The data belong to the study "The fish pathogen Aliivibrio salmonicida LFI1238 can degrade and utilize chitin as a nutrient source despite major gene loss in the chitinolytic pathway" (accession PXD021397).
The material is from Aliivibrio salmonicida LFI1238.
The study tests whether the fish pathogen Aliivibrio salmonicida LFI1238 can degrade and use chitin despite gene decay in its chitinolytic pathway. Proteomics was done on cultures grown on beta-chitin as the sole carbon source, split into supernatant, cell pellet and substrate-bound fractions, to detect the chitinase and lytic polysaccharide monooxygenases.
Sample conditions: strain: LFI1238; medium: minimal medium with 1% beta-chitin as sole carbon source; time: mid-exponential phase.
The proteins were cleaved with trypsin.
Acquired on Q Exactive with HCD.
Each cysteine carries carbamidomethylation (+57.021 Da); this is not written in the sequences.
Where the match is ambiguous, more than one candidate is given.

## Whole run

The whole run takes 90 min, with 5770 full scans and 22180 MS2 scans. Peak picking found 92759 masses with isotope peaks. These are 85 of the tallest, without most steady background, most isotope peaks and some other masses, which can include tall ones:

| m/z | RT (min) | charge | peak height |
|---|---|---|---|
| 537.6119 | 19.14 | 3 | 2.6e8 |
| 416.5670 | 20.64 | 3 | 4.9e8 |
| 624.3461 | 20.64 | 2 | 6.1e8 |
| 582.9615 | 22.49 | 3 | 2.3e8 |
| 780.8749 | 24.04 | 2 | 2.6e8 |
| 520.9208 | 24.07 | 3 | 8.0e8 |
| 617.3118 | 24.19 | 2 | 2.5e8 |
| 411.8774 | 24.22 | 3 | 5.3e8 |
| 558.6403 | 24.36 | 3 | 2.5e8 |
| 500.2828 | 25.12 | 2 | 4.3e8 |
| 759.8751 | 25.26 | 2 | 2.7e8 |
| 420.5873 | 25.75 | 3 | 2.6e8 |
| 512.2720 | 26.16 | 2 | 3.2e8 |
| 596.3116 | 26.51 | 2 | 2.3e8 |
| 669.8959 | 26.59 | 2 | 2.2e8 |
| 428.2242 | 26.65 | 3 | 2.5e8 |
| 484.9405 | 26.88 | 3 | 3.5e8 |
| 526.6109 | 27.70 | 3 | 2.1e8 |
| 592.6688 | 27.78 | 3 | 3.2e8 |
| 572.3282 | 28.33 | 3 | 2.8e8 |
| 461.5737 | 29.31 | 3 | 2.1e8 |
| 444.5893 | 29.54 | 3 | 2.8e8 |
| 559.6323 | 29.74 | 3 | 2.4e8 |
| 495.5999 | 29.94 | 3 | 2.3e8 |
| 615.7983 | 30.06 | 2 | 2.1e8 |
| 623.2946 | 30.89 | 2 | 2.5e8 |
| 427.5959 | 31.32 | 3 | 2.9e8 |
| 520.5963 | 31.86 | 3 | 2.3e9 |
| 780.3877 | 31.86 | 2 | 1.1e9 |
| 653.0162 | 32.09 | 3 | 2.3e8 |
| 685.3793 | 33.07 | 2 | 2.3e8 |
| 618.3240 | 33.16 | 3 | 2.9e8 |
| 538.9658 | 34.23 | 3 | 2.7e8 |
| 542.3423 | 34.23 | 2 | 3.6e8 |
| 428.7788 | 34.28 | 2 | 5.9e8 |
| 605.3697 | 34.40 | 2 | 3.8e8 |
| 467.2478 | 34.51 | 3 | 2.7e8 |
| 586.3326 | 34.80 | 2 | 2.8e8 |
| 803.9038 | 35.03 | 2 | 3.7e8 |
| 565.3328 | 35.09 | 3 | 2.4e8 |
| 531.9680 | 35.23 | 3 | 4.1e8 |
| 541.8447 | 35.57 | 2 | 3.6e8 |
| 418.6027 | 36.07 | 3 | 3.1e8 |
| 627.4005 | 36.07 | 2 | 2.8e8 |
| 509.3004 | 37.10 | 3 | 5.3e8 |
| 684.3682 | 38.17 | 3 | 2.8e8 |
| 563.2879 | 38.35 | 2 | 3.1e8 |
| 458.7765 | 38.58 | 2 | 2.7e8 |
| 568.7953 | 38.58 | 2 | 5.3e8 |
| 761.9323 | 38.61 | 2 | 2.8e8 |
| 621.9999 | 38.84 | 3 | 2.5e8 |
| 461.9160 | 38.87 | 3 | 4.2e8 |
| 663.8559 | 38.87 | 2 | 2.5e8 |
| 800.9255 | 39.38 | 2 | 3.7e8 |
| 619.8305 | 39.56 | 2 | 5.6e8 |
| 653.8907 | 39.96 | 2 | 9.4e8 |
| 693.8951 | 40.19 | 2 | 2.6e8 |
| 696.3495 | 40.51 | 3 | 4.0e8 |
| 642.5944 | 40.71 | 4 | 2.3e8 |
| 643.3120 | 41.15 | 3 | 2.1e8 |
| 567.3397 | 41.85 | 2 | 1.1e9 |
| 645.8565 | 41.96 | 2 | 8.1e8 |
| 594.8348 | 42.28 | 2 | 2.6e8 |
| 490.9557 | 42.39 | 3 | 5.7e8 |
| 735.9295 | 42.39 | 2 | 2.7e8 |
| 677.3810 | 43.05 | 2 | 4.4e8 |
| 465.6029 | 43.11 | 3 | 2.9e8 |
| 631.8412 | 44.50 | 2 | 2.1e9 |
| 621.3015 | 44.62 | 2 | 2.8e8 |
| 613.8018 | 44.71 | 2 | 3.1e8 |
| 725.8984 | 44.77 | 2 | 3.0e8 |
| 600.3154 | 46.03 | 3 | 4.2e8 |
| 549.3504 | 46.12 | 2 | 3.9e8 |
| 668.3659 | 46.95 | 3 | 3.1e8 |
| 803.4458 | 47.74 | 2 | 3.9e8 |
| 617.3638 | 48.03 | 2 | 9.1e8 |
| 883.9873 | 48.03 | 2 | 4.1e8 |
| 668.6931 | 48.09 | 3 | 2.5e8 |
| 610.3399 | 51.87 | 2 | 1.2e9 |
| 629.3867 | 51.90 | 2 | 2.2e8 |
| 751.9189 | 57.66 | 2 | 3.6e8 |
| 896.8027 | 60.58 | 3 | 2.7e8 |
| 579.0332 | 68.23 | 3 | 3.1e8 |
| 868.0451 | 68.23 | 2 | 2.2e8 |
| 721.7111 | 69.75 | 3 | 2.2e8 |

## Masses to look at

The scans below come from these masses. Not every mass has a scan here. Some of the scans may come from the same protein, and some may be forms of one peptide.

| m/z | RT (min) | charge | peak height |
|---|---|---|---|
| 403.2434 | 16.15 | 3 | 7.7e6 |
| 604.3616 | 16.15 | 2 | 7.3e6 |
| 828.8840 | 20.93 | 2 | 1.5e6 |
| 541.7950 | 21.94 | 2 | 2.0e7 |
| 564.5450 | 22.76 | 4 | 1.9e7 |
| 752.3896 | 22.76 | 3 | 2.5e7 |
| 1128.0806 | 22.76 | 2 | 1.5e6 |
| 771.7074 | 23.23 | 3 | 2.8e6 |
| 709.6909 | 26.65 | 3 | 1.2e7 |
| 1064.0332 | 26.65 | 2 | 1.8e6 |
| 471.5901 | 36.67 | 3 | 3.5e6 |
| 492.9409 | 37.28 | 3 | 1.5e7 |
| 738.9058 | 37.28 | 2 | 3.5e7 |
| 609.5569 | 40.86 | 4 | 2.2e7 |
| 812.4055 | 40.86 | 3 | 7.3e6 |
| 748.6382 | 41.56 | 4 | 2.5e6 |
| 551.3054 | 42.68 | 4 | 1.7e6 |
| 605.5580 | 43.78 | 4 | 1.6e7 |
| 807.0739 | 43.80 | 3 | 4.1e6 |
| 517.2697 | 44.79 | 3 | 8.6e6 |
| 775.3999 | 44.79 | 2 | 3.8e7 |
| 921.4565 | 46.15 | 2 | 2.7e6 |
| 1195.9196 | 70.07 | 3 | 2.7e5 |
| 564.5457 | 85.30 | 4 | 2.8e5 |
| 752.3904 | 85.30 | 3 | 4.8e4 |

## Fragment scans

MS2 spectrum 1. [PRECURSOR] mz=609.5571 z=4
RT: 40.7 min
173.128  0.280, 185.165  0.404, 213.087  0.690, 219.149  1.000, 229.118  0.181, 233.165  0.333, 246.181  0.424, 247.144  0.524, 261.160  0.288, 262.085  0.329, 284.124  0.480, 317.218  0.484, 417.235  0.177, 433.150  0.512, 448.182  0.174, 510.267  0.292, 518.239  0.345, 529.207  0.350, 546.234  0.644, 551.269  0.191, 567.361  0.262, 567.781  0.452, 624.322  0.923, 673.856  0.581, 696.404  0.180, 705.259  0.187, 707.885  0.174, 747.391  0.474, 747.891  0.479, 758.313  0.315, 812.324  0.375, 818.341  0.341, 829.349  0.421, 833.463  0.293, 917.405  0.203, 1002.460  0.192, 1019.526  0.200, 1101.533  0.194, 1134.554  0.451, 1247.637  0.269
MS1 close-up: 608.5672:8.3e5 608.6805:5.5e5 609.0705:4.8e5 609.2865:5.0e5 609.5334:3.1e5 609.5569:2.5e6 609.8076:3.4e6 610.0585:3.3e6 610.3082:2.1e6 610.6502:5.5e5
Sequences that fit: {"NM[Oxidation]NGLPDALFVIDADHEHIAVK": "99%"}
Annotated peaks:
173.128  0.280 <?>, 185.165  0.404 <?>, 213.087  0.690 <int PD>, 219.149  1.000 <int FV-CO>, 229.118  0.181 <int ID>, 233.165  0.333 <int LF-CO>, 246.181  0.424 <y2>, 247.144  0.524 <int FV>, 261.160  0.288 <int LF>, 262.085  0.329 <b2>, 284.124  0.480 <int PDA>, 317.218  0.484 <y3>, 417.235  0.177 <y7 2+>, 433.150  0.512 <b4>, 448.182  0.174 <?>, 510.267  0.292 <y9 2+>, 518.239  0.345 <a5>, 529.207  0.350 <b5-NH3>, 546.234  0.644 <b5>, 551.269  0.191 <?>, 567.361  0.262 <y5>, 567.781  0.452 <y10 2+>, 624.322  0.923 <y11 2+>, 673.856  0.581 <y12 2+>, 696.404  0.180 <y6>, 705.259  0.187 <?>, 707.885  0.174 <?>, 747.391  0.474 <y13 2+>, 747.891  0.479 <y13 2+ iso1>, 758.313  0.315 <b7>, 812.324  0.375 <b8-NH3>, 818.341  0.341 <?>, 829.349  0.421 <b8>, 833.463  0.293 <y7>, 917.405  0.203 <?>, 1002.460  0.192 <?>, 1019.526  0.200 <y9>, 1101.533  0.194 <?>, 1134.554  0.451 <y10>, 1247.637  0.269 <y11>

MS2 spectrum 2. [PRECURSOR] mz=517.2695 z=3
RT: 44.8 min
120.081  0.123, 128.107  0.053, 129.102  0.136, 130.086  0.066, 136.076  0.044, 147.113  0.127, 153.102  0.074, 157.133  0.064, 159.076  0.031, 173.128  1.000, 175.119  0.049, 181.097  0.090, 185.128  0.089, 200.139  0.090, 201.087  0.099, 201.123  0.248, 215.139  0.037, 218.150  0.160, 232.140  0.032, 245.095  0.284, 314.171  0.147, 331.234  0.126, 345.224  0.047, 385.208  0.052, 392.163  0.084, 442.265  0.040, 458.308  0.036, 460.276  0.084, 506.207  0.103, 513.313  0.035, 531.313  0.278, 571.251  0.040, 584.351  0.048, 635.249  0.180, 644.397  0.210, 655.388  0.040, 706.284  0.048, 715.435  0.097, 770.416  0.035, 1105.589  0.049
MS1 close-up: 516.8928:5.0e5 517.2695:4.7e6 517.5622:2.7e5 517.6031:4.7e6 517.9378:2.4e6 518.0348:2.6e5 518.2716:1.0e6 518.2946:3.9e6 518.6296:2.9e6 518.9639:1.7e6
Sequences that fit: {"TVPM[Oxidation]FNEALAELAK": "99%"}
Annotated peaks:
120.081  0.123 <imm F>, 128.107  0.053 <?>, 129.102  0.136 <y1-H2O>, 130.086  0.066 <y1-NH3>, 136.076  0.044 <?>, 147.113  0.127 <y1>, 153.102  0.074 <?>, 157.133  0.064 <int AL-CO>, 159.076  0.031 <?>, 173.128  1.000 <a2>, 175.119  0.049 <?>, 181.097  0.090 <?>, 185.128  0.089 <int AL>, 200.139  0.090 <y2-H2O>, 201.087  0.099 <int EA>, 201.123  0.248 <b2>, 215.139  0.037 <?>, 218.150  0.160 <y2>, 232.140  0.032 <?>, 245.095  0.284 <int PM[Oxidation]>, 314.171  0.147 <int EAL>, 331.234  0.126 <y3>, 345.224  0.047 <?>, 385.208  0.052 <int EALA>, 392.163  0.084 <int PM[Oxidation]F>, 442.265  0.040 <y4-H2O>, 458.308  0.036 <?>, 460.276  0.084 <y4>, 506.207  0.103 <int PM[Oxidation]FN>, 513.313  0.035 <?>, 531.313  0.278 <y5>, 571.251  0.040 <?>, 584.351  0.048 <?>, 635.249  0.180 <int PM[Oxidation]FNE>, 644.397  0.210 <y6>, 655.388  0.040 <?>, 706.284  0.048 <int PM[Oxidation]FNEA>, 715.435  0.097 <y7>, 770.416  0.035 <?>, 1105.589  0.049 <y10>

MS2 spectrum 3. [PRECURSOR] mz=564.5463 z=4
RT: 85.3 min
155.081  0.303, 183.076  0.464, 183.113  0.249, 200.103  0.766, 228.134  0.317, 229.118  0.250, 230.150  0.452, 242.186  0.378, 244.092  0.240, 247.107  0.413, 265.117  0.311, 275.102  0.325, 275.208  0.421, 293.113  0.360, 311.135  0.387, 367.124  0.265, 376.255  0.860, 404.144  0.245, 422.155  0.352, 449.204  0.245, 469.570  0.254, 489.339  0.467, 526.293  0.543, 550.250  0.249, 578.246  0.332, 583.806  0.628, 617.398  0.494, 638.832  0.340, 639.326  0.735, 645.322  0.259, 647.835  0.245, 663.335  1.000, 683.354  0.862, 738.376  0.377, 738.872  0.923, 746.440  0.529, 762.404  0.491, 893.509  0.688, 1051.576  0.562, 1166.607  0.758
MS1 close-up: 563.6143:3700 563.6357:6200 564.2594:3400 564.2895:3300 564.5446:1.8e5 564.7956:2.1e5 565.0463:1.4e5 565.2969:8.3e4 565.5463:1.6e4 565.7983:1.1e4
Sequences that fit: {"LKEYEVQAQDGTFEQITKK": "99%"}
Annotated peaks:
155.081  0.303 <?>, 183.076  0.464 <?>, 183.113  0.249 <?>, 200.103  0.766 <int QA>, 228.134  0.317 <int VQ>, 229.118  0.250 <int EV>, 230.150  0.452 <int TK>, 242.186  0.378 <b2>, 244.092  0.240 <int QD>, 247.107  0.413 <?>, 265.117  0.311 <int EY-CO>, 275.102  0.325 <int EY-H2O>, 275.208  0.421 <y2>, 293.113  0.360 <int EY>, 311.135  0.387 <?>, 367.124  0.265 <?>, 376.255  0.860 <y3>, 404.144  0.245 <int EYE-H2O>, 422.155  0.352 <int EYE>, 449.204  0.245 <?>, 469.570  0.254 <?>, 489.339  0.467 <y4>, 526.293  0.543 <y9 2+>, 550.250  0.249 <int KEYE>, 578.246  0.332 <?>, 583.806  0.628 <y10 2+>, 617.398  0.494 <y5>, 638.832  0.340 <y11-H2O 2+>, 639.326  0.735 <y11-NH3 2+>, 645.322  0.259 <b5-H2O>, 647.835  0.245 <y11 2+>, 663.335  1.000 <b5>, 683.354  0.862 <y12 2+>, 738.376  0.377 <y13-H2O 2+>, 738.872  0.923 <y13-NH3 2+>, 746.440  0.529 <y6>, 762.404  0.491 <b6>, 893.509  0.688 <y7>, 1051.576  0.562 <y9>, 1166.607  0.758 <y10>

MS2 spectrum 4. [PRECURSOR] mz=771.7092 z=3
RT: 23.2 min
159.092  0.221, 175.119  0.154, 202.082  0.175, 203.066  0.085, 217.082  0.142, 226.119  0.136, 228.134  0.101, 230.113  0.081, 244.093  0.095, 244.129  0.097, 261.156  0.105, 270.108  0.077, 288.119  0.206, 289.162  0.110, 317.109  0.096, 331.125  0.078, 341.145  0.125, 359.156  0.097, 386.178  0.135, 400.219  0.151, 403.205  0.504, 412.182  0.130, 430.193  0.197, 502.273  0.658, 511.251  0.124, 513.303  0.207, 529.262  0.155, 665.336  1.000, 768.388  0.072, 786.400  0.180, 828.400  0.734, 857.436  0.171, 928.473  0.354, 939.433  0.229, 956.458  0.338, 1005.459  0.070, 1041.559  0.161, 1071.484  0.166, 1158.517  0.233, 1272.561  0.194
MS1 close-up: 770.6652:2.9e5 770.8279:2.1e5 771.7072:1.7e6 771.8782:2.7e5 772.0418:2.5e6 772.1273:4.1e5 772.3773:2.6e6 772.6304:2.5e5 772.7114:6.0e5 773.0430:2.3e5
Sequences that fit: {"AASEAVKEAAINSDQYYVNNR": "99%"}
Annotated peaks:
159.092  0.221 <?>, 175.119  0.154 <y1>, 202.082  0.175 <int NS>, 203.066  0.085 <int SD>, 217.082  0.142 <int SE>, 226.119  0.136 <?>, 228.134  0.101 <int IN>, 230.113  0.081 <b3>, 244.093  0.095 <int DQ>, 244.129  0.097 <?>, 261.156  0.105 <?>, 270.108  0.077 <int ASE-H2O>, 288.119  0.206 <int ASE>, 289.162  0.110 <y2>, 317.109  0.096 <int NSD>, 331.125  0.078 <int SDQ>, 341.145  0.125 <b4-H2O>, 359.156  0.097 <b4>, 386.178  0.135 <y3-NH3>, 400.219  0.151 <int KEAA>, 403.205  0.504 <y3>, 412.182  0.130 <b5-H2O>, 430.193  0.197 <b5>, 502.273  0.658 <y4>, 511.251  0.124 <b6-H2O>, 513.303  0.207 <?>, 529.262  0.155 <b6>, 665.336  1.000 <y5>, 768.388  0.072 <b8-H2O>, 786.400  0.180 <b8>, 828.400  0.734 <y6>, 857.436  0.171 <b9>, 928.473  0.354 <b10>, 939.433  0.229 <y7-NH3>, 956.458  0.338 <y7>, 1005.459  0.070 <?>, 1041.559  0.161 <b11>, 1071.484  0.166 <y8>, 1158.517  0.233 <y9>, 1272.561  0.194 <y10>

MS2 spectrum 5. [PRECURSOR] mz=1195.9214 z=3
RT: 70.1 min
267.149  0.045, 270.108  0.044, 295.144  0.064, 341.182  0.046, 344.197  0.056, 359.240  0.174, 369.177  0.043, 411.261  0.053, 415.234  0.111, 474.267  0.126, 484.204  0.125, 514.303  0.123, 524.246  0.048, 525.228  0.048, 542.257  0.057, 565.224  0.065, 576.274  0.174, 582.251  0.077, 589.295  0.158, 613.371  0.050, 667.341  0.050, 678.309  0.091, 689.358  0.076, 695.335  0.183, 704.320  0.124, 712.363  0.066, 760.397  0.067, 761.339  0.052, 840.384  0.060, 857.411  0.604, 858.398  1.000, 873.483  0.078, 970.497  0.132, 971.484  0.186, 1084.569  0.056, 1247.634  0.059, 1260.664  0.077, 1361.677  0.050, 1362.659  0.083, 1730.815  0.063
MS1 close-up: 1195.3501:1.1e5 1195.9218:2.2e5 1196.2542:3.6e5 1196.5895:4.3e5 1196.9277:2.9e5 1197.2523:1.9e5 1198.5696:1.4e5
Sequences that fit: {"EANNLGIPVFAVVDTNSNPDGVDYIIPGN[Deamidated]DDAIR": "90%"}
Annotated peaks:
267.149  0.045 <?>, 270.108  0.044 <int PDG>, 295.144  0.064 <?>, 341.182  0.046 <?>, 344.197  0.056 <int PVF>, 359.240  0.174 <y3>, 369.177  0.043 <int PDGV>, 411.261  0.053 <?>, 415.234  0.111 <int PVFA>, 474.267  0.126 <y4>, 484.204  0.125 <int PDGVD>, 514.303  0.123 <int PVFAV>, 524.246  0.048 <b5-H2O>, 525.228  0.048 <b5-NH3>, 542.257  0.057 <b5>, 565.224  0.065 <?>, 576.274  0.174 <?>, 582.251  0.077 <b6-NH3>, 589.295  0.158 <y5>, 613.371  0.050 <int PVFAVV>, 667.341  0.050 <?>, 678.309  0.091 <?>, 689.358  0.076 <?>, 695.335  0.183 <b7-NH3>, 704.320  0.124 <y6>, 712.363  0.066 <b7>, 760.397  0.067 <?>, 761.339  0.052 <y7>, 840.384  0.060 <y8-H2O>, 857.411  0.604 <y16-NH3 2+>, 858.398  1.000 <y8>, 873.483  0.078 <?>, 970.497  0.132 <?>, 971.484  0.186 <y9>, 1084.569  0.056 <y10>, 1247.634  0.059 <y11>, 1260.664  0.077 <?>, 1361.677  0.050 <?>, 1362.659  0.083 <y12>, 1730.815  0.063 <y16>

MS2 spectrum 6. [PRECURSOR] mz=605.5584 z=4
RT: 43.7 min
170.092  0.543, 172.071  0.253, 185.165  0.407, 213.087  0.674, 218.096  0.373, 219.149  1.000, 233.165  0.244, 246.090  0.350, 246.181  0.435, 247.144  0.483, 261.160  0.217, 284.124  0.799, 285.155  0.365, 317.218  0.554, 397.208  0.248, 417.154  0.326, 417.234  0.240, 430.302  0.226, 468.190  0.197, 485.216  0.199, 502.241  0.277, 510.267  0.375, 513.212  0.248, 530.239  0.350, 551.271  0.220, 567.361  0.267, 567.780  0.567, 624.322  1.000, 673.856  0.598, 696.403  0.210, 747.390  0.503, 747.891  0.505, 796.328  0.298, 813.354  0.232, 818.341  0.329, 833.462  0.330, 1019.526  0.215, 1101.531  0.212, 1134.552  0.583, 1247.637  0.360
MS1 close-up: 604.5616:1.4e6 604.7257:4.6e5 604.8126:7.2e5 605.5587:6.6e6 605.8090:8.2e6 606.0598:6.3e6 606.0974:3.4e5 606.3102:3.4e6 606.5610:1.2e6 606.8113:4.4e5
Against scan 1, this peptide measures about 15.99 Da lighter. The peaks in common include that scan's y9, y9 2+, y10, y10 2+, y11, y11 2+, y12 2+ and y13 2+. Moved by the same mass: that scan's b2 to 246.090, b4 to 417.154, b5 to 530.239, b8 to 813.354.
Sequences that fit: {"NMNGLPDALFVIDADHEHIAVK": "99%"}
Annotated peaks:
170.092  0.543 <?>, 172.071  0.253 <int NG>, 185.165  0.407 <?>, 213.087  0.674 <int PD>, 218.096  0.373 <a2>, 219.149  1.000 <int FV-CO>, 233.165  0.244 <int LF-CO>, 246.090  0.350 <b2>, 246.181  0.435 <y2>, 247.144  0.483 <int FV>, 261.160  0.217 <int LF>, 284.124  0.799 <int PDA>, 285.155  0.365 <int NGL>, 317.218  0.554 <y3>, 397.208  0.248 <int LPDA>, 417.154  0.326 <b4>, 417.234  0.240 <y7 2+>, 430.302  0.226 <y4>, 468.190  0.197 <?>, 485.216  0.199 <?>, 502.241  0.277 <a5>, 510.267  0.375 <y9 2+>, 513.212  0.248 <b5-NH3>, 530.239  0.350 <b5>, 551.271  0.220 <?>, 567.361  0.267 <y5>, 567.780  0.567 <y10 2+>, 624.322  1.000 <y11 2+>, 673.856  0.598 <y12 2+>, 696.403  0.210 <y6>, 747.390  0.503 <y13 2+>, 747.891  0.505 <y13 2+ iso1>, 796.328  0.298 <b8-NH3>, 813.354  0.232 <b8>, 818.341  0.329 <?>, 833.462  0.330 <y7>, 1019.526  0.215 <y9>, 1101.531  0.212 <?>, 1134.552  0.583 <y10>, 1247.637  0.360 <y11>

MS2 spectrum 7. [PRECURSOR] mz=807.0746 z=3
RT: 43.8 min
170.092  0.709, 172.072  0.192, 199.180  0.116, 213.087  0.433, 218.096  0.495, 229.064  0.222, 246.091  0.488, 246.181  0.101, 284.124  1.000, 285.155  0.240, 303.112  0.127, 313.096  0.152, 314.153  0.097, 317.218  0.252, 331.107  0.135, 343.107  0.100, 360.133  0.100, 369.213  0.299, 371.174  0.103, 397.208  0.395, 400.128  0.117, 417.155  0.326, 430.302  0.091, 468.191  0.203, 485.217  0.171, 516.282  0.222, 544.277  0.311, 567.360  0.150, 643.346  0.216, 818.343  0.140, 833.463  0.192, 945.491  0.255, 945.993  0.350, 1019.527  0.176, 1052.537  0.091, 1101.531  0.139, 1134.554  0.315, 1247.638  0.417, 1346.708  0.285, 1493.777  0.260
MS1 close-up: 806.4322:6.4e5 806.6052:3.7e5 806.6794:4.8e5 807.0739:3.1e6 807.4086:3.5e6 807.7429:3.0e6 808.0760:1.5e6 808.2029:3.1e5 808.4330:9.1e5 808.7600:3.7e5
The same neutral mass as scan 6, in a different charge state and at about the same time. Recurring here: scan 6's y2, y3, y4, y5, y7, y9, y10 and y11.
Sequences that fit: {"NMNGLPDALFVIDADHEHIAVK": "99%"}
Annotated peaks:
170.092  0.709 <?>, 172.072  0.192 <int NG>, 199.180  0.116 <?>, 213.087  0.433 <int PD>, 218.096  0.495 <a2>, 229.064  0.222 <b2-NH3>, 246.091  0.488 <b2>, 246.181  0.101 <y2>, 284.124  1.000 <int PDA>, 285.155  0.240 <int NGL>, 303.112  0.127 <int MNG>, 313.096  0.152 <?>, 314.153  0.097 <?>, 317.218  0.252 <y3>, 331.107  0.135 <?>, 343.107  0.100 <b3-NH3>, 360.133  0.100 <b3>, 369.213  0.299 <?>, 371.174  0.103 <?>, 397.208  0.395 <int LPDA>, 400.128  0.117 <b4-NH3>, 417.155  0.326 <b4>, 430.302  0.091 <y4>, 468.191  0.203 <?>, 485.217  0.171 <?>, 516.282  0.222 <?>, 544.277  0.311 <int PDALF>, 567.360  0.150 <y5>, 643.346  0.216 <int PDALFV>, 818.343  0.140 <?>, 833.463  0.192 <y7>, 945.491  0.255 <y17 2+>, 945.993  0.350 <y17 2+ iso1>, 1019.527  0.176 <y9>, 1052.537  0.091 <?>, 1101.531  0.139 <?>, 1134.554  0.315 <y10>, 1247.638  0.417 <y11>, 1346.708  0.285 <y12>, 1493.777  0.260 <y13>

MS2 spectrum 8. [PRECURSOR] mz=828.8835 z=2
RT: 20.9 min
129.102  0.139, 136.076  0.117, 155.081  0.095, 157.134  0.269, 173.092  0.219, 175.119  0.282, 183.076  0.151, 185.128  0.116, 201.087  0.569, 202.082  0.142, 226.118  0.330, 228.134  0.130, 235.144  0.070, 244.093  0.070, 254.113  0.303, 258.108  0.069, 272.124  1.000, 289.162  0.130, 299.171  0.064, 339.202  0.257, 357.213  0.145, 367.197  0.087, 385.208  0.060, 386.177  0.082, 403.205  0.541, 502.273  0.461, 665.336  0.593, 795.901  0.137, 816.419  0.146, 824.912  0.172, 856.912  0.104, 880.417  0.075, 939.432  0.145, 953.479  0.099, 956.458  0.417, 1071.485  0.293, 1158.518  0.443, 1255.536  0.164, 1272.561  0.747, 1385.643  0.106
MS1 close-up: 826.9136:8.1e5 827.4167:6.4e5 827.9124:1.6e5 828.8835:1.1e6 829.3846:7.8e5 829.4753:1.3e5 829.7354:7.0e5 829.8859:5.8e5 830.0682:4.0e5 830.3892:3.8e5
Compared with scan 4, the neutral mass is about 656.35 Da lighter. The peaks in common include scan 4's y2, y3, y4, y5, y7, y8, y9 and y10. Shifted by that mass: scan 4's b9 to 201.087 (b2 here), b10 to 272.124 (b3 here), b11 to 385.208 (b4 here).
Sequences that fit: {"EAAINSDQYYVNNR": "99%"}
Annotated peaks:
129.102  0.139 <?>, 136.076  0.117 <imm Y>, 155.081  0.095 <?>, 157.134  0.269 <int AI-CO>, 173.092  0.219 <a2>, 175.119  0.282 <y1>, 183.076  0.151 <b2-H2O>, 185.128  0.116 <int AI>, 201.087  0.569 <b2>, 202.082  0.142 <int NS>, 226.118  0.330 <?>, 228.134  0.130 <int IN>, 235.144  0.070 <?>, 244.093  0.070 <int DQ>, 254.113  0.303 <b3-H2O>, 258.108  0.069 <?>, 272.124  1.000 <b3>, 289.162  0.130 <y2>, 299.171  0.064 <int AIN>, 339.202  0.257 <?>, 357.213  0.145 <a4>, 367.197  0.087 <b4-H2O>, 385.208  0.060 <b4>, 386.177  0.082 <y3-NH3>, 403.205  0.541 <y3>, 502.273  0.461 <y4>, 665.336  0.593 <y5>, 795.901  0.137 <?>, 816.419  0.146 <?>, 824.912  0.172 <?>, 856.912  0.104 <?>, 880.417  0.075 <?>, 939.432  0.145 <y7-NH3>, 953.479  0.099 <?>, 956.458  0.417 <y7>, 1071.485  0.293 <y8>, 1158.518  0.443 <y9>, 1255.536  0.164 <y10-NH3>, 1272.561  0.747 <y10>, 1385.643  0.106 <y11>

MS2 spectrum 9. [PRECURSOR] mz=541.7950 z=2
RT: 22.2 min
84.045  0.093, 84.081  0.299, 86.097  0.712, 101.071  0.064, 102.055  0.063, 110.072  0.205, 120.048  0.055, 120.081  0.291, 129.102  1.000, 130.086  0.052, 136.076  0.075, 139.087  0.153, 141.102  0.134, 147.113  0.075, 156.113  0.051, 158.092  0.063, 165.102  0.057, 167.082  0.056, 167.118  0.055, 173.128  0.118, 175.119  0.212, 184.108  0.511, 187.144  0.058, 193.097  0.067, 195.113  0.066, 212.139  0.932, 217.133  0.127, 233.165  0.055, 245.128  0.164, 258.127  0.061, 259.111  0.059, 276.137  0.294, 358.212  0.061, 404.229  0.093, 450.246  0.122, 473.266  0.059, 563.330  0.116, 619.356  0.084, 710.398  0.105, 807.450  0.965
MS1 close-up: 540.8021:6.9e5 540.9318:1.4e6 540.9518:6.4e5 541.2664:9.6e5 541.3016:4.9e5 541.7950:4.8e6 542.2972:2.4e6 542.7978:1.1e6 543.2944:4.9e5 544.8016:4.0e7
Sequences that fit: {"M[Oxidation]KPFIFGAR": "98%"}
Annotated peaks:
84.045  0.093 <?>, 84.081  0.299 <imm K-NH3>, 86.097  0.712 <imm L/I>, 101.071  0.064 <?>, 102.055  0.063 <?>, 110.072  0.205 <?>, 120.048  0.055 <a1>, 120.081  0.291 <imm F>, 129.102  1.000 <?>, 130.086  0.052 <?>, 136.076  0.075 <?>, 139.087  0.153 <?>, 141.102  0.134 <?>, 147.113  0.075 <?>, 156.113  0.051 <?>, 158.092  0.063 <y1-NH3>, 165.102  0.057 <?>, 167.082  0.056 <?>, 167.118  0.055 <?>, 173.128  0.118 <?>, 175.119  0.212 <y1>, 184.108  0.511 <?>, 187.144  0.058 <?>, 193.097  0.067 <?>, 195.113  0.066 <?>, 212.139  0.932 <b2-CH4SO>, 217.133  0.127 <?>, 233.165  0.055 <?>, 245.128  0.164 <?>, 258.127  0.061 <b2-H2O>, 259.111  0.059 <b2-NH3>, 276.137  0.294 <b2>, 358.212  0.061 <int PFI>, 404.229  0.093 <y7 2+>, 450.246  0.122 <y4>, 473.266  0.059 <?>, 563.330  0.116 <y5>, 619.356  0.084 <?>, 710.398  0.105 <y6>, 807.450  0.965 <y7>

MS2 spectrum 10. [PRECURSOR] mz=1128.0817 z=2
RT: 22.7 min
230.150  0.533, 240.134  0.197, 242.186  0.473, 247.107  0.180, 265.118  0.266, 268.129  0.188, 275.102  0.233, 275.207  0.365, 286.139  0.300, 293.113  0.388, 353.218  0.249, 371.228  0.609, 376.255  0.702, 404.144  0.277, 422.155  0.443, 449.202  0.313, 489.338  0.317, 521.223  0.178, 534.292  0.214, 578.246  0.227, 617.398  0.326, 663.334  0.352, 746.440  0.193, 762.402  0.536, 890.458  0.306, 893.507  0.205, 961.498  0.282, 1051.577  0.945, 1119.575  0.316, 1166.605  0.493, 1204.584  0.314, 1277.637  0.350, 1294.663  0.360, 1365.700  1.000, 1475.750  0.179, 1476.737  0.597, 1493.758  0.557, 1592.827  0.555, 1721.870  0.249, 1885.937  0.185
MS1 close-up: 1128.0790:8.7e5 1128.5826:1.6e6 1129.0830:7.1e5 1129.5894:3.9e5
Same neutral mass as scan 3, at another charge, but 63 min earlier. Shared peaks include that scan's y2, y3, y4, y5, y6, y7, y9 and y10.
Sequences that fit: {"LKEYEVQAQDGTFEQITKK": "99%"}
Annotated peaks:
230.150  0.533 <int TK>, 240.134  0.197 <?>, 242.186  0.473 <b2>, 247.107  0.180 <?>, 265.118  0.266 <int EY-CO>, 268.129  0.188 <?>, 275.102  0.233 <int EY-H2O>, 275.207  0.365 <y2>, 286.139  0.300 <?>, 293.113  0.388 <int EY>, 353.218  0.249 <b3-H2O>, 371.228  0.609 <b3>, 376.255  0.702 <y3>, 404.144  0.277 <int EYE-H2O>, 422.155  0.443 <int EYE>, 449.202  0.313 <?>, 489.338  0.317 <y4>, 521.223  0.178 <int EYEV>, 534.292  0.214 <b4>, 578.246  0.227 <?>, 617.398  0.326 <y5>, 663.334  0.352 <b5>, 746.440  0.193 <y6>, 762.402  0.536 <b6>, 890.458  0.306 <b7>, 893.507  0.205 <y7>, 961.498  0.282 <b8>, 1051.577  0.945 <y9>, 1119.575  0.316 <p-NH3 2+>, 1166.605  0.493 <y10>, 1204.584  0.314 <b10>, 1277.637  0.350 <y11-NH3>, 1294.663  0.360 <y11>, 1365.700  1.000 <y12>, 1475.750  0.179 <y13-H2O>, 1476.737  0.597 <y13-NH3>, 1493.758  0.557 <y13>, 1592.827  0.555 <y14>, 1721.870  0.249 <y15>, 1885.937  0.185 <?>

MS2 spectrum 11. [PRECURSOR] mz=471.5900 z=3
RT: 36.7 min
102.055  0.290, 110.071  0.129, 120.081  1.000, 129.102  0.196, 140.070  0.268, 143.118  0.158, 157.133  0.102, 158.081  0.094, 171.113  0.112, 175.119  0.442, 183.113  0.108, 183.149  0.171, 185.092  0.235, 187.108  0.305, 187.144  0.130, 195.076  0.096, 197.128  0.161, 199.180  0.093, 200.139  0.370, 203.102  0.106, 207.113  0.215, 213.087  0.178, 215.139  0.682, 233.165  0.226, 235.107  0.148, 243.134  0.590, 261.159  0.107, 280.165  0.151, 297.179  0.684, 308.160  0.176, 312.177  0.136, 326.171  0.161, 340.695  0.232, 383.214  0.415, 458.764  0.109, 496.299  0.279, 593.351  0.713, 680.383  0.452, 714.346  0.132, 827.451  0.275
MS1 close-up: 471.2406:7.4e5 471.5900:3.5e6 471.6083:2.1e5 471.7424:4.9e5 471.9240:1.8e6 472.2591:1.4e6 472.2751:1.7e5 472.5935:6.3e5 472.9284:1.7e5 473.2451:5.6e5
Sequences that fit: {"ETLEIFSPLAHR": "99%"}
Annotated peaks:
102.055  0.290 <a1>, 110.071  0.129 <imm H>, 120.081  1.000 <imm F>, 129.102  0.196 <?>, 140.070  0.268 <?>, 143.118  0.158 <?>, 157.133  0.102 <?>, 158.081  0.094 <?>, 171.113  0.112 <?>, 175.119  0.442 <y1>, 183.113  0.108 <?>, 183.149  0.171 <?>, 185.092  0.235 <int SP>, 187.108  0.305 <?>, 187.144  0.130 <int TL-CO>, 195.076  0.096 <?>, 197.128  0.161 <int TL-H2O>, 199.180  0.093 <?>, 200.139  0.370 <?>, 203.102  0.106 <a2>, 207.113  0.215 <int FS-CO>, 213.087  0.178 <b2-H2O>, 215.139  0.682 <int TL>, 233.165  0.226 <int IF-CO>, 235.107  0.148 <int FS>, 243.134  0.590 <int LE>, 261.159  0.107 <int IF>, 280.165  0.151 <?>, 297.179  0.684 <y5 2+>, 308.160  0.176 <?>, 312.177  0.136 <y2>, 326.171  0.161 <b3-H2O>, 340.695  0.232 <y6 2+>, 383.214  0.415 <y3>, 458.764  0.109 <?>, 496.299  0.279 <y4>, 593.351  0.713 <y5>, 680.383  0.452 <y6>, 714.346  0.132 <?>, 827.451  0.275 <y7>

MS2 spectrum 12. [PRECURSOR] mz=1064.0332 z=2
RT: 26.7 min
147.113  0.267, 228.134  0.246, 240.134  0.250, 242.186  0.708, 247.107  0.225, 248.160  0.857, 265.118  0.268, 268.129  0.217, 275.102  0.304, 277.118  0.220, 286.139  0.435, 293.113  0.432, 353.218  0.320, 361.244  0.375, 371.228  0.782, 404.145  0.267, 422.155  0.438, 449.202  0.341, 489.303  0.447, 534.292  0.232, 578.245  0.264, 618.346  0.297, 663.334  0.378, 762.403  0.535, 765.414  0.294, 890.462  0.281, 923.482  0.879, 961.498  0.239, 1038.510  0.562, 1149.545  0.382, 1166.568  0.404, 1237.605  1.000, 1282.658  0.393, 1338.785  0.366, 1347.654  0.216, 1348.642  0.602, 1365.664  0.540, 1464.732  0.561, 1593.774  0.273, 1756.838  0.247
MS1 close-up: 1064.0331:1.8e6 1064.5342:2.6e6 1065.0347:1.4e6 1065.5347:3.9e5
Compared with scan 10, this peptide measures about 128.10 Da lighter. The peaks in common include scan 10's b2, b3, b4, b5, b6, b7 and b8. Shifted by that mass: scan 10's y2 to 147.113 (y1 here), y3 to 248.160 (y2 here), y4 to 361.244 (y3 here), y5 to 489.303 (y4 here), y6 to 618.346 (y5 here).
Sequences that fit: {"LKEYEVQAQDGTFEQITK": "99%"}
Annotated peaks:
147.113  0.267 <y1>, 228.134  0.246 <int VQ>, 240.134  0.250 <?>, 242.186  0.708 <b2>, 247.107  0.225 <?>, 248.160  0.857 <y2>, 265.118  0.268 <int EY-CO>, 268.129  0.217 <?>, 275.102  0.304 <int EY-H2O>, 277.118  0.220 <int FE>, 286.139  0.435 <?>, 293.113  0.432 <int EY>, 353.218  0.320 <b3-H2O>, 361.244  0.375 <y3>, 371.228  0.782 <b3>, 404.145  0.267 <int EYE-H2O>, 422.155  0.438 <int EYE>, 449.202  0.341 <?>, 489.303  0.447 <y4>, 534.292  0.232 <b4>, 578.245  0.264 <?>, 618.346  0.297 <y5>, 663.334  0.378 <b5>, 762.403  0.535 <b6>, 765.414  0.294 <y6>, 890.462  0.281 <b7>, 923.482  0.879 <y8>, 961.498  0.239 <b8>, 1038.510  0.562 <y9>, 1149.545  0.382 <y10-NH3>, 1166.568  0.404 <y10>, 1237.605  1.000 <y11>, 1282.658  0.393 <?>, 1338.785  0.366 <?>, 1347.654  0.216 <y12-H2O>, 1348.642  0.602 <y12-NH3>, 1365.664  0.540 <y12>, 1464.732  0.561 <y13>, 1593.774  0.273 <y14>, 1756.838  0.247 <y15>

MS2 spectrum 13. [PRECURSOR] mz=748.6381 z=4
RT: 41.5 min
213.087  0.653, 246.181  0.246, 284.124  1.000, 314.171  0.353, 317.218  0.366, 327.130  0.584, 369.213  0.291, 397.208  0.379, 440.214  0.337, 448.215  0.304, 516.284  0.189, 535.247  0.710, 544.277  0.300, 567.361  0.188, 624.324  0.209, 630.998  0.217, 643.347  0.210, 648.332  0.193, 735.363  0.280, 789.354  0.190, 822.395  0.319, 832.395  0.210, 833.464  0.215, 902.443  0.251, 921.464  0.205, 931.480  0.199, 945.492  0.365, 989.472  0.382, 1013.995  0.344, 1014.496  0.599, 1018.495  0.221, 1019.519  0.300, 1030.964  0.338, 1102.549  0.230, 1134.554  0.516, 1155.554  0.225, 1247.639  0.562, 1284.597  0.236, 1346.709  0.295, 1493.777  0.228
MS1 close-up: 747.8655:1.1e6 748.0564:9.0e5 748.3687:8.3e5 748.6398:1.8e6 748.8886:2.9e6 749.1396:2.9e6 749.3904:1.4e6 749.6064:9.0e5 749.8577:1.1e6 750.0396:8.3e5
Against scan 1, this peptide measures about 556.32 Da heavier. The peaks in common include scan 1's y2, y3, y5, y7, y9, y10, y11 and y11 2+. Moved by the same mass: that scan's b4 to 989.472 (b10 here), b5 to 1102.549 (b11 here).
Sequences that fit: {"SLGGIKNM[Oxidation]N[Deamidated]GLPDALFVIDADHEHIAVK": "70%", "SLGGIKN[Deamidated]M[Oxidation]NGLPDALFVIDADHEHIAVK": "10%", "something else": "20%"}
The site of the modification is ambiguous.
Annotated peaks for the leading candidate:
213.087  0.653 <?>, 246.181  0.246 <y2>, 284.124  1.000 <int PDA>, 314.171  0.353 <?>, 317.218  0.366 <y3>, 327.130  0.584 <?>, 369.213  0.291 <?>, 397.208  0.379 <int LPDA>, 440.214  0.337 <?>, 448.215  0.304 <?>, 516.284  0.189 <?>, 535.247  0.710 <?>, 544.277  0.300 <int PDALF>, 567.361  0.188 <y5>, 624.324  0.209 <y11 2+>, 630.998  0.217 <?>, 643.347  0.210 <int PDALFV>, 648.332  0.193 <?>, 735.363  0.280 <?>, 789.354  0.190 <?>, 822.395  0.319 <?>, 832.395  0.210 <?>, 833.464  0.215 <y7>, 902.443  0.251 <?>, 921.464  0.205 <?>, 931.480  0.199 <?>, 945.492  0.365 <y17 2+>, 989.472  0.382 <b10>, 1013.995  0.344 <?>, 1014.496  0.599 <?>, 1018.495  0.221 <?>, 1019.519  0.300 <y9>, 1030.964  0.338 <?>, 1102.549  0.230 <b11>, 1134.554  0.516 <y10>, 1155.554  0.225 <?>, 1247.639  0.562 <y11>, 1284.597  0.236 <?>, 1346.709  0.295 <y12>, 1493.777  0.228 <y13>

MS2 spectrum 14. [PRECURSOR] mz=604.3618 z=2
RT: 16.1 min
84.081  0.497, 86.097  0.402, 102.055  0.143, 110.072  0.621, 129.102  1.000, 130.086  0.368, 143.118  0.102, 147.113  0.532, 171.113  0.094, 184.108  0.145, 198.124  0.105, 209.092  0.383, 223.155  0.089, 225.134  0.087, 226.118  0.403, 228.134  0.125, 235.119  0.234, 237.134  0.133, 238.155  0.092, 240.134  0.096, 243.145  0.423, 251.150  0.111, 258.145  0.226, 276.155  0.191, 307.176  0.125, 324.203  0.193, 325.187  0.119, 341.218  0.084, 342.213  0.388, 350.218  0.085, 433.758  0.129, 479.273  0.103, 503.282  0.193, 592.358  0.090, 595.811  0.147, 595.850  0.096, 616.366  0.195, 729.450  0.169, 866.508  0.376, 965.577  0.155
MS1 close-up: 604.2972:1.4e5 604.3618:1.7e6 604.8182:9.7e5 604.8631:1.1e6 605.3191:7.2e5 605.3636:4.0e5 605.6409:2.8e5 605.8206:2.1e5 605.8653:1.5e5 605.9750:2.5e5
Sequences that fit: {"NKVHIINLEK": "99%"}
Annotated peaks:
84.081  0.497 <imm K-NH3>, 86.097  0.402 <imm L/I>, 102.055  0.143 <imm E>, 110.072  0.621 <imm H>, 129.102  1.000 <y1-H2O>, 130.086  0.368 <y1-NH3>, 143.118  0.102 <?>, 147.113  0.532 <y1>, 171.113  0.094 <?>, 184.108  0.145 <?>, 198.124  0.105 <?>, 209.092  0.383 <?>, 223.155  0.089 <int HI-CO>, 225.134  0.087 <b2-H2O>, 226.118  0.403 <b2-NH3>, 228.134  0.125 <int IN>, 235.119  0.234 <?>, 237.134  0.133 <int VH>, 238.155  0.092 <?>, 240.134  0.096 <?>, 243.145  0.423 <b2>, 251.150  0.111 <int HI>, 258.145  0.226 <y2-H2O>, 276.155  0.191 <y2>, 307.176  0.125 <?>, 324.203  0.193 <b3-H2O>, 325.187  0.119 <b3-NH3>, 341.218  0.084 <int IIN>, 342.213  0.388 <b3>, 350.218  0.085 <int VHI>, 433.758  0.129 <y7 2+>, 479.273  0.103 <b4>, 503.282  0.193 <y4>, 592.358  0.090 <b5>, 595.811  0.147 <?>, 595.850  0.096 <p-NH3 2+>, 616.366  0.195 <y5>, 729.450  0.169 <y6>, 866.508  0.376 <y7>, 965.577  0.155 <y8>

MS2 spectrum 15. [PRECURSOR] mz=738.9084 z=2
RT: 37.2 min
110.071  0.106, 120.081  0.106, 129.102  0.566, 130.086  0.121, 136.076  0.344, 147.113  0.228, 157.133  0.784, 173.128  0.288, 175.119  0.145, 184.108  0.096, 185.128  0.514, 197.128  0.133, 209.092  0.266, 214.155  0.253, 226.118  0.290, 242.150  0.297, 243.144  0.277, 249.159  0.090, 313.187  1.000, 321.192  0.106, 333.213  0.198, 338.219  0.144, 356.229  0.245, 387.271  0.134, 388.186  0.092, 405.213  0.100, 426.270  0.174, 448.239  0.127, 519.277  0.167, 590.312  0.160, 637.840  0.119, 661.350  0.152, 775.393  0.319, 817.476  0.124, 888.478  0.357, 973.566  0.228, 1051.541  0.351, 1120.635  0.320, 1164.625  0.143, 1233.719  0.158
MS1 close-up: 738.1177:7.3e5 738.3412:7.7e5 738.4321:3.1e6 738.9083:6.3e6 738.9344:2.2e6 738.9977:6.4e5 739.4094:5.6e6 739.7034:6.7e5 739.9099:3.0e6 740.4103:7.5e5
Sequences that fit: {"AIQLYLNAAADSVK": "99%"}
Annotated peaks:
110.071  0.106 <?>, 120.081  0.106 <?>, 129.102  0.566 <y1-H2O>, 130.086  0.121 <y1-NH3>, 136.076  0.344 <imm Y>, 147.113  0.228 <y1>, 157.133  0.784 <a2>, 173.128  0.288 <?>, 175.119  0.145 <?>, 184.108  0.096 <?>, 185.128  0.514 <b2>, 197.128  0.133 <?>, 209.092  0.266 <?>, 214.155  0.253 <int IQ-CO>, 226.118  0.290 <?>, 242.150  0.297 <int IQ>, 243.144  0.277 <?>, 249.159  0.090 <?>, 313.187  1.000 <b3>, 321.192  0.106 <?>, 333.213  0.198 <y3>, 338.219  0.144 <?>, 356.229  0.245 <?>, 387.271  0.134 <?>, 388.186  0.092 <?>, 405.213  0.100 <int QLY>, 426.270  0.174 <b4>, 448.239  0.127 <y4>, 519.277  0.167 <y5>, 590.312  0.160 <y6>, 637.840  0.119 <y12-H2O 2+>, 661.350  0.152 <y7>, 775.393  0.319 <y8>, 817.476  0.124 <?>, 888.478  0.357 <y9>, 973.566  0.228 <?>, 1051.541  0.351 <y10>, 1120.635  0.320 <?>, 1164.625  0.143 <y11>, 1233.719  0.158 <?>
Probably mixed in: NKLFGVTTLDVIR, charge 2, m/z 738.43; its peaks: 175.119 -> y1; 243.144 -> b2; 356.229 -> b3; 387.271 -> y3; 817.476 -> y7; 973.566 -> y9; 1120.635 -> y10; 1233.719 -> y11

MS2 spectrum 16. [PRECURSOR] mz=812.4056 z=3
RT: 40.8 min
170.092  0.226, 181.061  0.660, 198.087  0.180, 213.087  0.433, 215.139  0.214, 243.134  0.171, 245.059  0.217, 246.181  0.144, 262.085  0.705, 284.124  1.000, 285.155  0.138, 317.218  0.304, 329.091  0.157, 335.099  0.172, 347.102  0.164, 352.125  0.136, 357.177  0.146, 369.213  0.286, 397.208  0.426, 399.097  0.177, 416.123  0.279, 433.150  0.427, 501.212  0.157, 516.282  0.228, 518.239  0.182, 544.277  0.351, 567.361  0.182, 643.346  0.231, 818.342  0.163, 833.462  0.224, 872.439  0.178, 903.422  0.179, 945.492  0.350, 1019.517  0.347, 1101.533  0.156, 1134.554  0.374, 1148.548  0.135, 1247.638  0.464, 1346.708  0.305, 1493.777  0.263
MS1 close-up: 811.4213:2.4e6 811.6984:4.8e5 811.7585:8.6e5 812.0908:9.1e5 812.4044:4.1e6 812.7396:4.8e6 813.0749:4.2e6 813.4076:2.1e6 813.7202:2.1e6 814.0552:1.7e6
Same neutral mass as scan 1, at another charge and at about the same time. The peaks in common include scan 1's b2, b4, y2, y3, y5, y7, y10 and y11.
Sequences that fit: {"NM[Oxidation]NGLPDALFVIDADHEHIAVK": "99%"}
Annotated peaks:
170.092  0.226 <?>, 181.061  0.660 <?>, 198.087  0.180 <b2-CH4SO>, 213.087  0.433 <int PD>, 215.139  0.214 <?>, 243.134  0.171 <?>, 245.059  0.217 <b2-NH3>, 246.181  0.144 <y2>, 262.085  0.705 <b2>, 284.124  1.000 <int PDA>, 285.155  0.138 <int NGL>, 317.218  0.304 <y3>, 329.091  0.157 <?>, 335.099  0.172 <?>, 347.102  0.164 <?>, 352.125  0.136 <?>, 357.177  0.146 <?>, 369.213  0.286 <?>, 397.208  0.426 <int LPDA>, 399.097  0.177 <?>, 416.123  0.279 <b4-NH3>, 433.150  0.427 <b4>, 501.212  0.157 <?>, 516.282  0.228 <?>, 518.239  0.182 <?>, 544.277  0.351 <int PDALF>, 567.361  0.182 <y5>, 643.346  0.231 <int PDALFV>, 818.342  0.163 <?>, 833.462  0.224 <y7>, 872.439  0.178 <?>, 903.422  0.179 <?>, 945.492  0.350 <y17 2+>, 1019.517  0.347 <?>, 1101.533  0.156 <?>, 1134.554  0.374 <y10>, 1148.548  0.135 <?>, 1247.638  0.464 <y11>, 1346.708  0.305 <y12>, 1493.777  0.263 <y13>

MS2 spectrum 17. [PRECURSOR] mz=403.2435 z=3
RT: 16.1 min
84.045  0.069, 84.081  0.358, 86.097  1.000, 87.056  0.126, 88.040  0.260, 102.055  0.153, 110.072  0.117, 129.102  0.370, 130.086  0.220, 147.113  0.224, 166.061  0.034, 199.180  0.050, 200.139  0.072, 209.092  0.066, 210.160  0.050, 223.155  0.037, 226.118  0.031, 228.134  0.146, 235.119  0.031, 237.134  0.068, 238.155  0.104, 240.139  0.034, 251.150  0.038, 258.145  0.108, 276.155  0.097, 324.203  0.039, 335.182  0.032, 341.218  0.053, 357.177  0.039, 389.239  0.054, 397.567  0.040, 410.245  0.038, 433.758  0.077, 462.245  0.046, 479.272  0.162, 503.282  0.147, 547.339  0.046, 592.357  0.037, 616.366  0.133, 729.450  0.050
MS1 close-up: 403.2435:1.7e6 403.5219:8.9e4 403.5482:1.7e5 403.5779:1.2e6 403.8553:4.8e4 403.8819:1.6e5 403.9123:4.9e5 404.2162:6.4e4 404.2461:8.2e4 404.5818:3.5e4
The same neutral mass as scan 14, at another charge and at about the same time. Shared peaks include scan 14's b4, b5, y1, y2, y4, y5, y6 and y7 2+.
Sequences that fit: {"NKVHIINLEK": "99%"}
Annotated peaks:
84.045  0.069 <imm E-H2O>, 84.081  0.358 <imm K-NH3>, 86.097  1.000 <imm L/I>, 87.056  0.126 <a1>, 88.040  0.260 <?>, 102.055  0.153 <imm E>, 110.072  0.117 <imm H>, 129.102  0.370 <y1-H2O>, 130.086  0.220 <y1-NH3>, 147.113  0.224 <y1>, 166.061  0.034 <?>, 199.180  0.050 <?>, 200.139  0.072 <int IN-CO>, 209.092  0.066 <?>, 210.160  0.050 <?>, 223.155  0.037 <int HI-CO>, 226.118  0.031 <b2-NH3>, 228.134  0.146 <int IN>, 235.119  0.031 <?>, 237.134  0.068 <int VH>, 238.155  0.104 <?>, 240.139  0.034 <b4 2+>, 251.150  0.038 <int HI>, 258.145  0.108 <y2-H2O>, 276.155  0.097 <y2>, 324.203  0.039 <b3-H2O>, 335.182  0.032 <?>, 341.218  0.053 <int IIN>, 357.177  0.039 <int NLE>, 389.239  0.054 <y3>, 397.567  0.040 <p-NH3 3+>, 410.245  0.038 <b7 2+>, 433.758  0.077 <y7 2+>, 462.245  0.046 <b4-NH3>, 479.272  0.162 <b4>, 503.282  0.147 <y4>, 547.339  0.046 <y9 2+>, 592.357  0.037 <b5>, 616.366  0.133 <y5>, 729.450  0.050 <y6>

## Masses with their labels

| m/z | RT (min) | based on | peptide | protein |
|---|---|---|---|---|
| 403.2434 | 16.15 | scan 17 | NKVHIINLEK | rpsB |
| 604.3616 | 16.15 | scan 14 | NKVHIINLEK | rpsB |
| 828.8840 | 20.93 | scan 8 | EAAINSDQYYVNNR | rpsB |
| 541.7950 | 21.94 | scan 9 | M[Oxidation]KPFIFGAR | rpsB |
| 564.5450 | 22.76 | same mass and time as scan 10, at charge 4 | LKEYEVQAQDGTFEQITKK | rpsB |
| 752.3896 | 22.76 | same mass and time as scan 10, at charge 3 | LKEYEVQAQDGTFEQITKK | rpsB |
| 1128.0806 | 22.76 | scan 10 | LKEYEVQAQDGTFEQITKK | rpsB |
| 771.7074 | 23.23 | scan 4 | AASEAVKEAAINSDQYYVNNR | rpsB |
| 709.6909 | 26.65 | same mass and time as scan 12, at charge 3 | LKEYEVQAQDGTFEQITK | rpsB |
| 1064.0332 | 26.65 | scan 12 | LKEYEVQAQDGTFEQITK | rpsB |
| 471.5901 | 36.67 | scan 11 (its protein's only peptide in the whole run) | ETLEIFSPLAHR | spoT (rests on one peptide) |
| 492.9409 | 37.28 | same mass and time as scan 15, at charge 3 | AIQLYLNAAADSVK | rpsB |
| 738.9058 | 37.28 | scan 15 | AIQLYLNAAADSVK | rpsB |
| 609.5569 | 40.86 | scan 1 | NM[Oxidation]NGLPDALFVIDADHEHIAVK | rpsB |
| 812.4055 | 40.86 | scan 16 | NM[Oxidation]NGLPDALFVIDADHEHIAVK | rpsB |
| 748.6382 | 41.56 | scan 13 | SLGGIKNM[Oxidation]N[Deamidated]GLPDALFVIDADHEHIAVK (uncertain) | rpsB, if the peptide is right |
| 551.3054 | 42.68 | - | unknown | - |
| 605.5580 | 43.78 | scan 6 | NMNGLPDALFVIDADHEHIAVK | rpsB |
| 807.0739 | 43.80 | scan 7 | NMNGLPDALFVIDADHEHIAVK | rpsB |
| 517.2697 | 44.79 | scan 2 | TVPM[Oxidation]FNEALAELAK | rpsB |
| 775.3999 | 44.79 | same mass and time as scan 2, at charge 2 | TVPM[Oxidation]FNEALAELAK | rpsB |
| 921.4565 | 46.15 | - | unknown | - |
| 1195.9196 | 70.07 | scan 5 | EANNLGIPVFAVVDTNSNPDGVDYIIPGN[Deamidated]DDAIR | rpsB |
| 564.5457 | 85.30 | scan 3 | LKEYEVQAQDGTFEQITKK | rpsB |
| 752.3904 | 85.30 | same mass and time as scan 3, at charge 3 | LKEYEVQAQDGTFEQITKK | rpsB |

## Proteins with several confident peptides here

- Scans 1, 2, 3, 4, 5, 6, 7, 8, 9, 10, 12, 14, 15, 16 and 17: 10 peptides of Small ribosomal subunit protein uS2 (rpsB, B6EK57). These scans cover residues 27-59, 75-95, 114-132 and 153-222 of its 243 residues. Scan 13 may belong here too.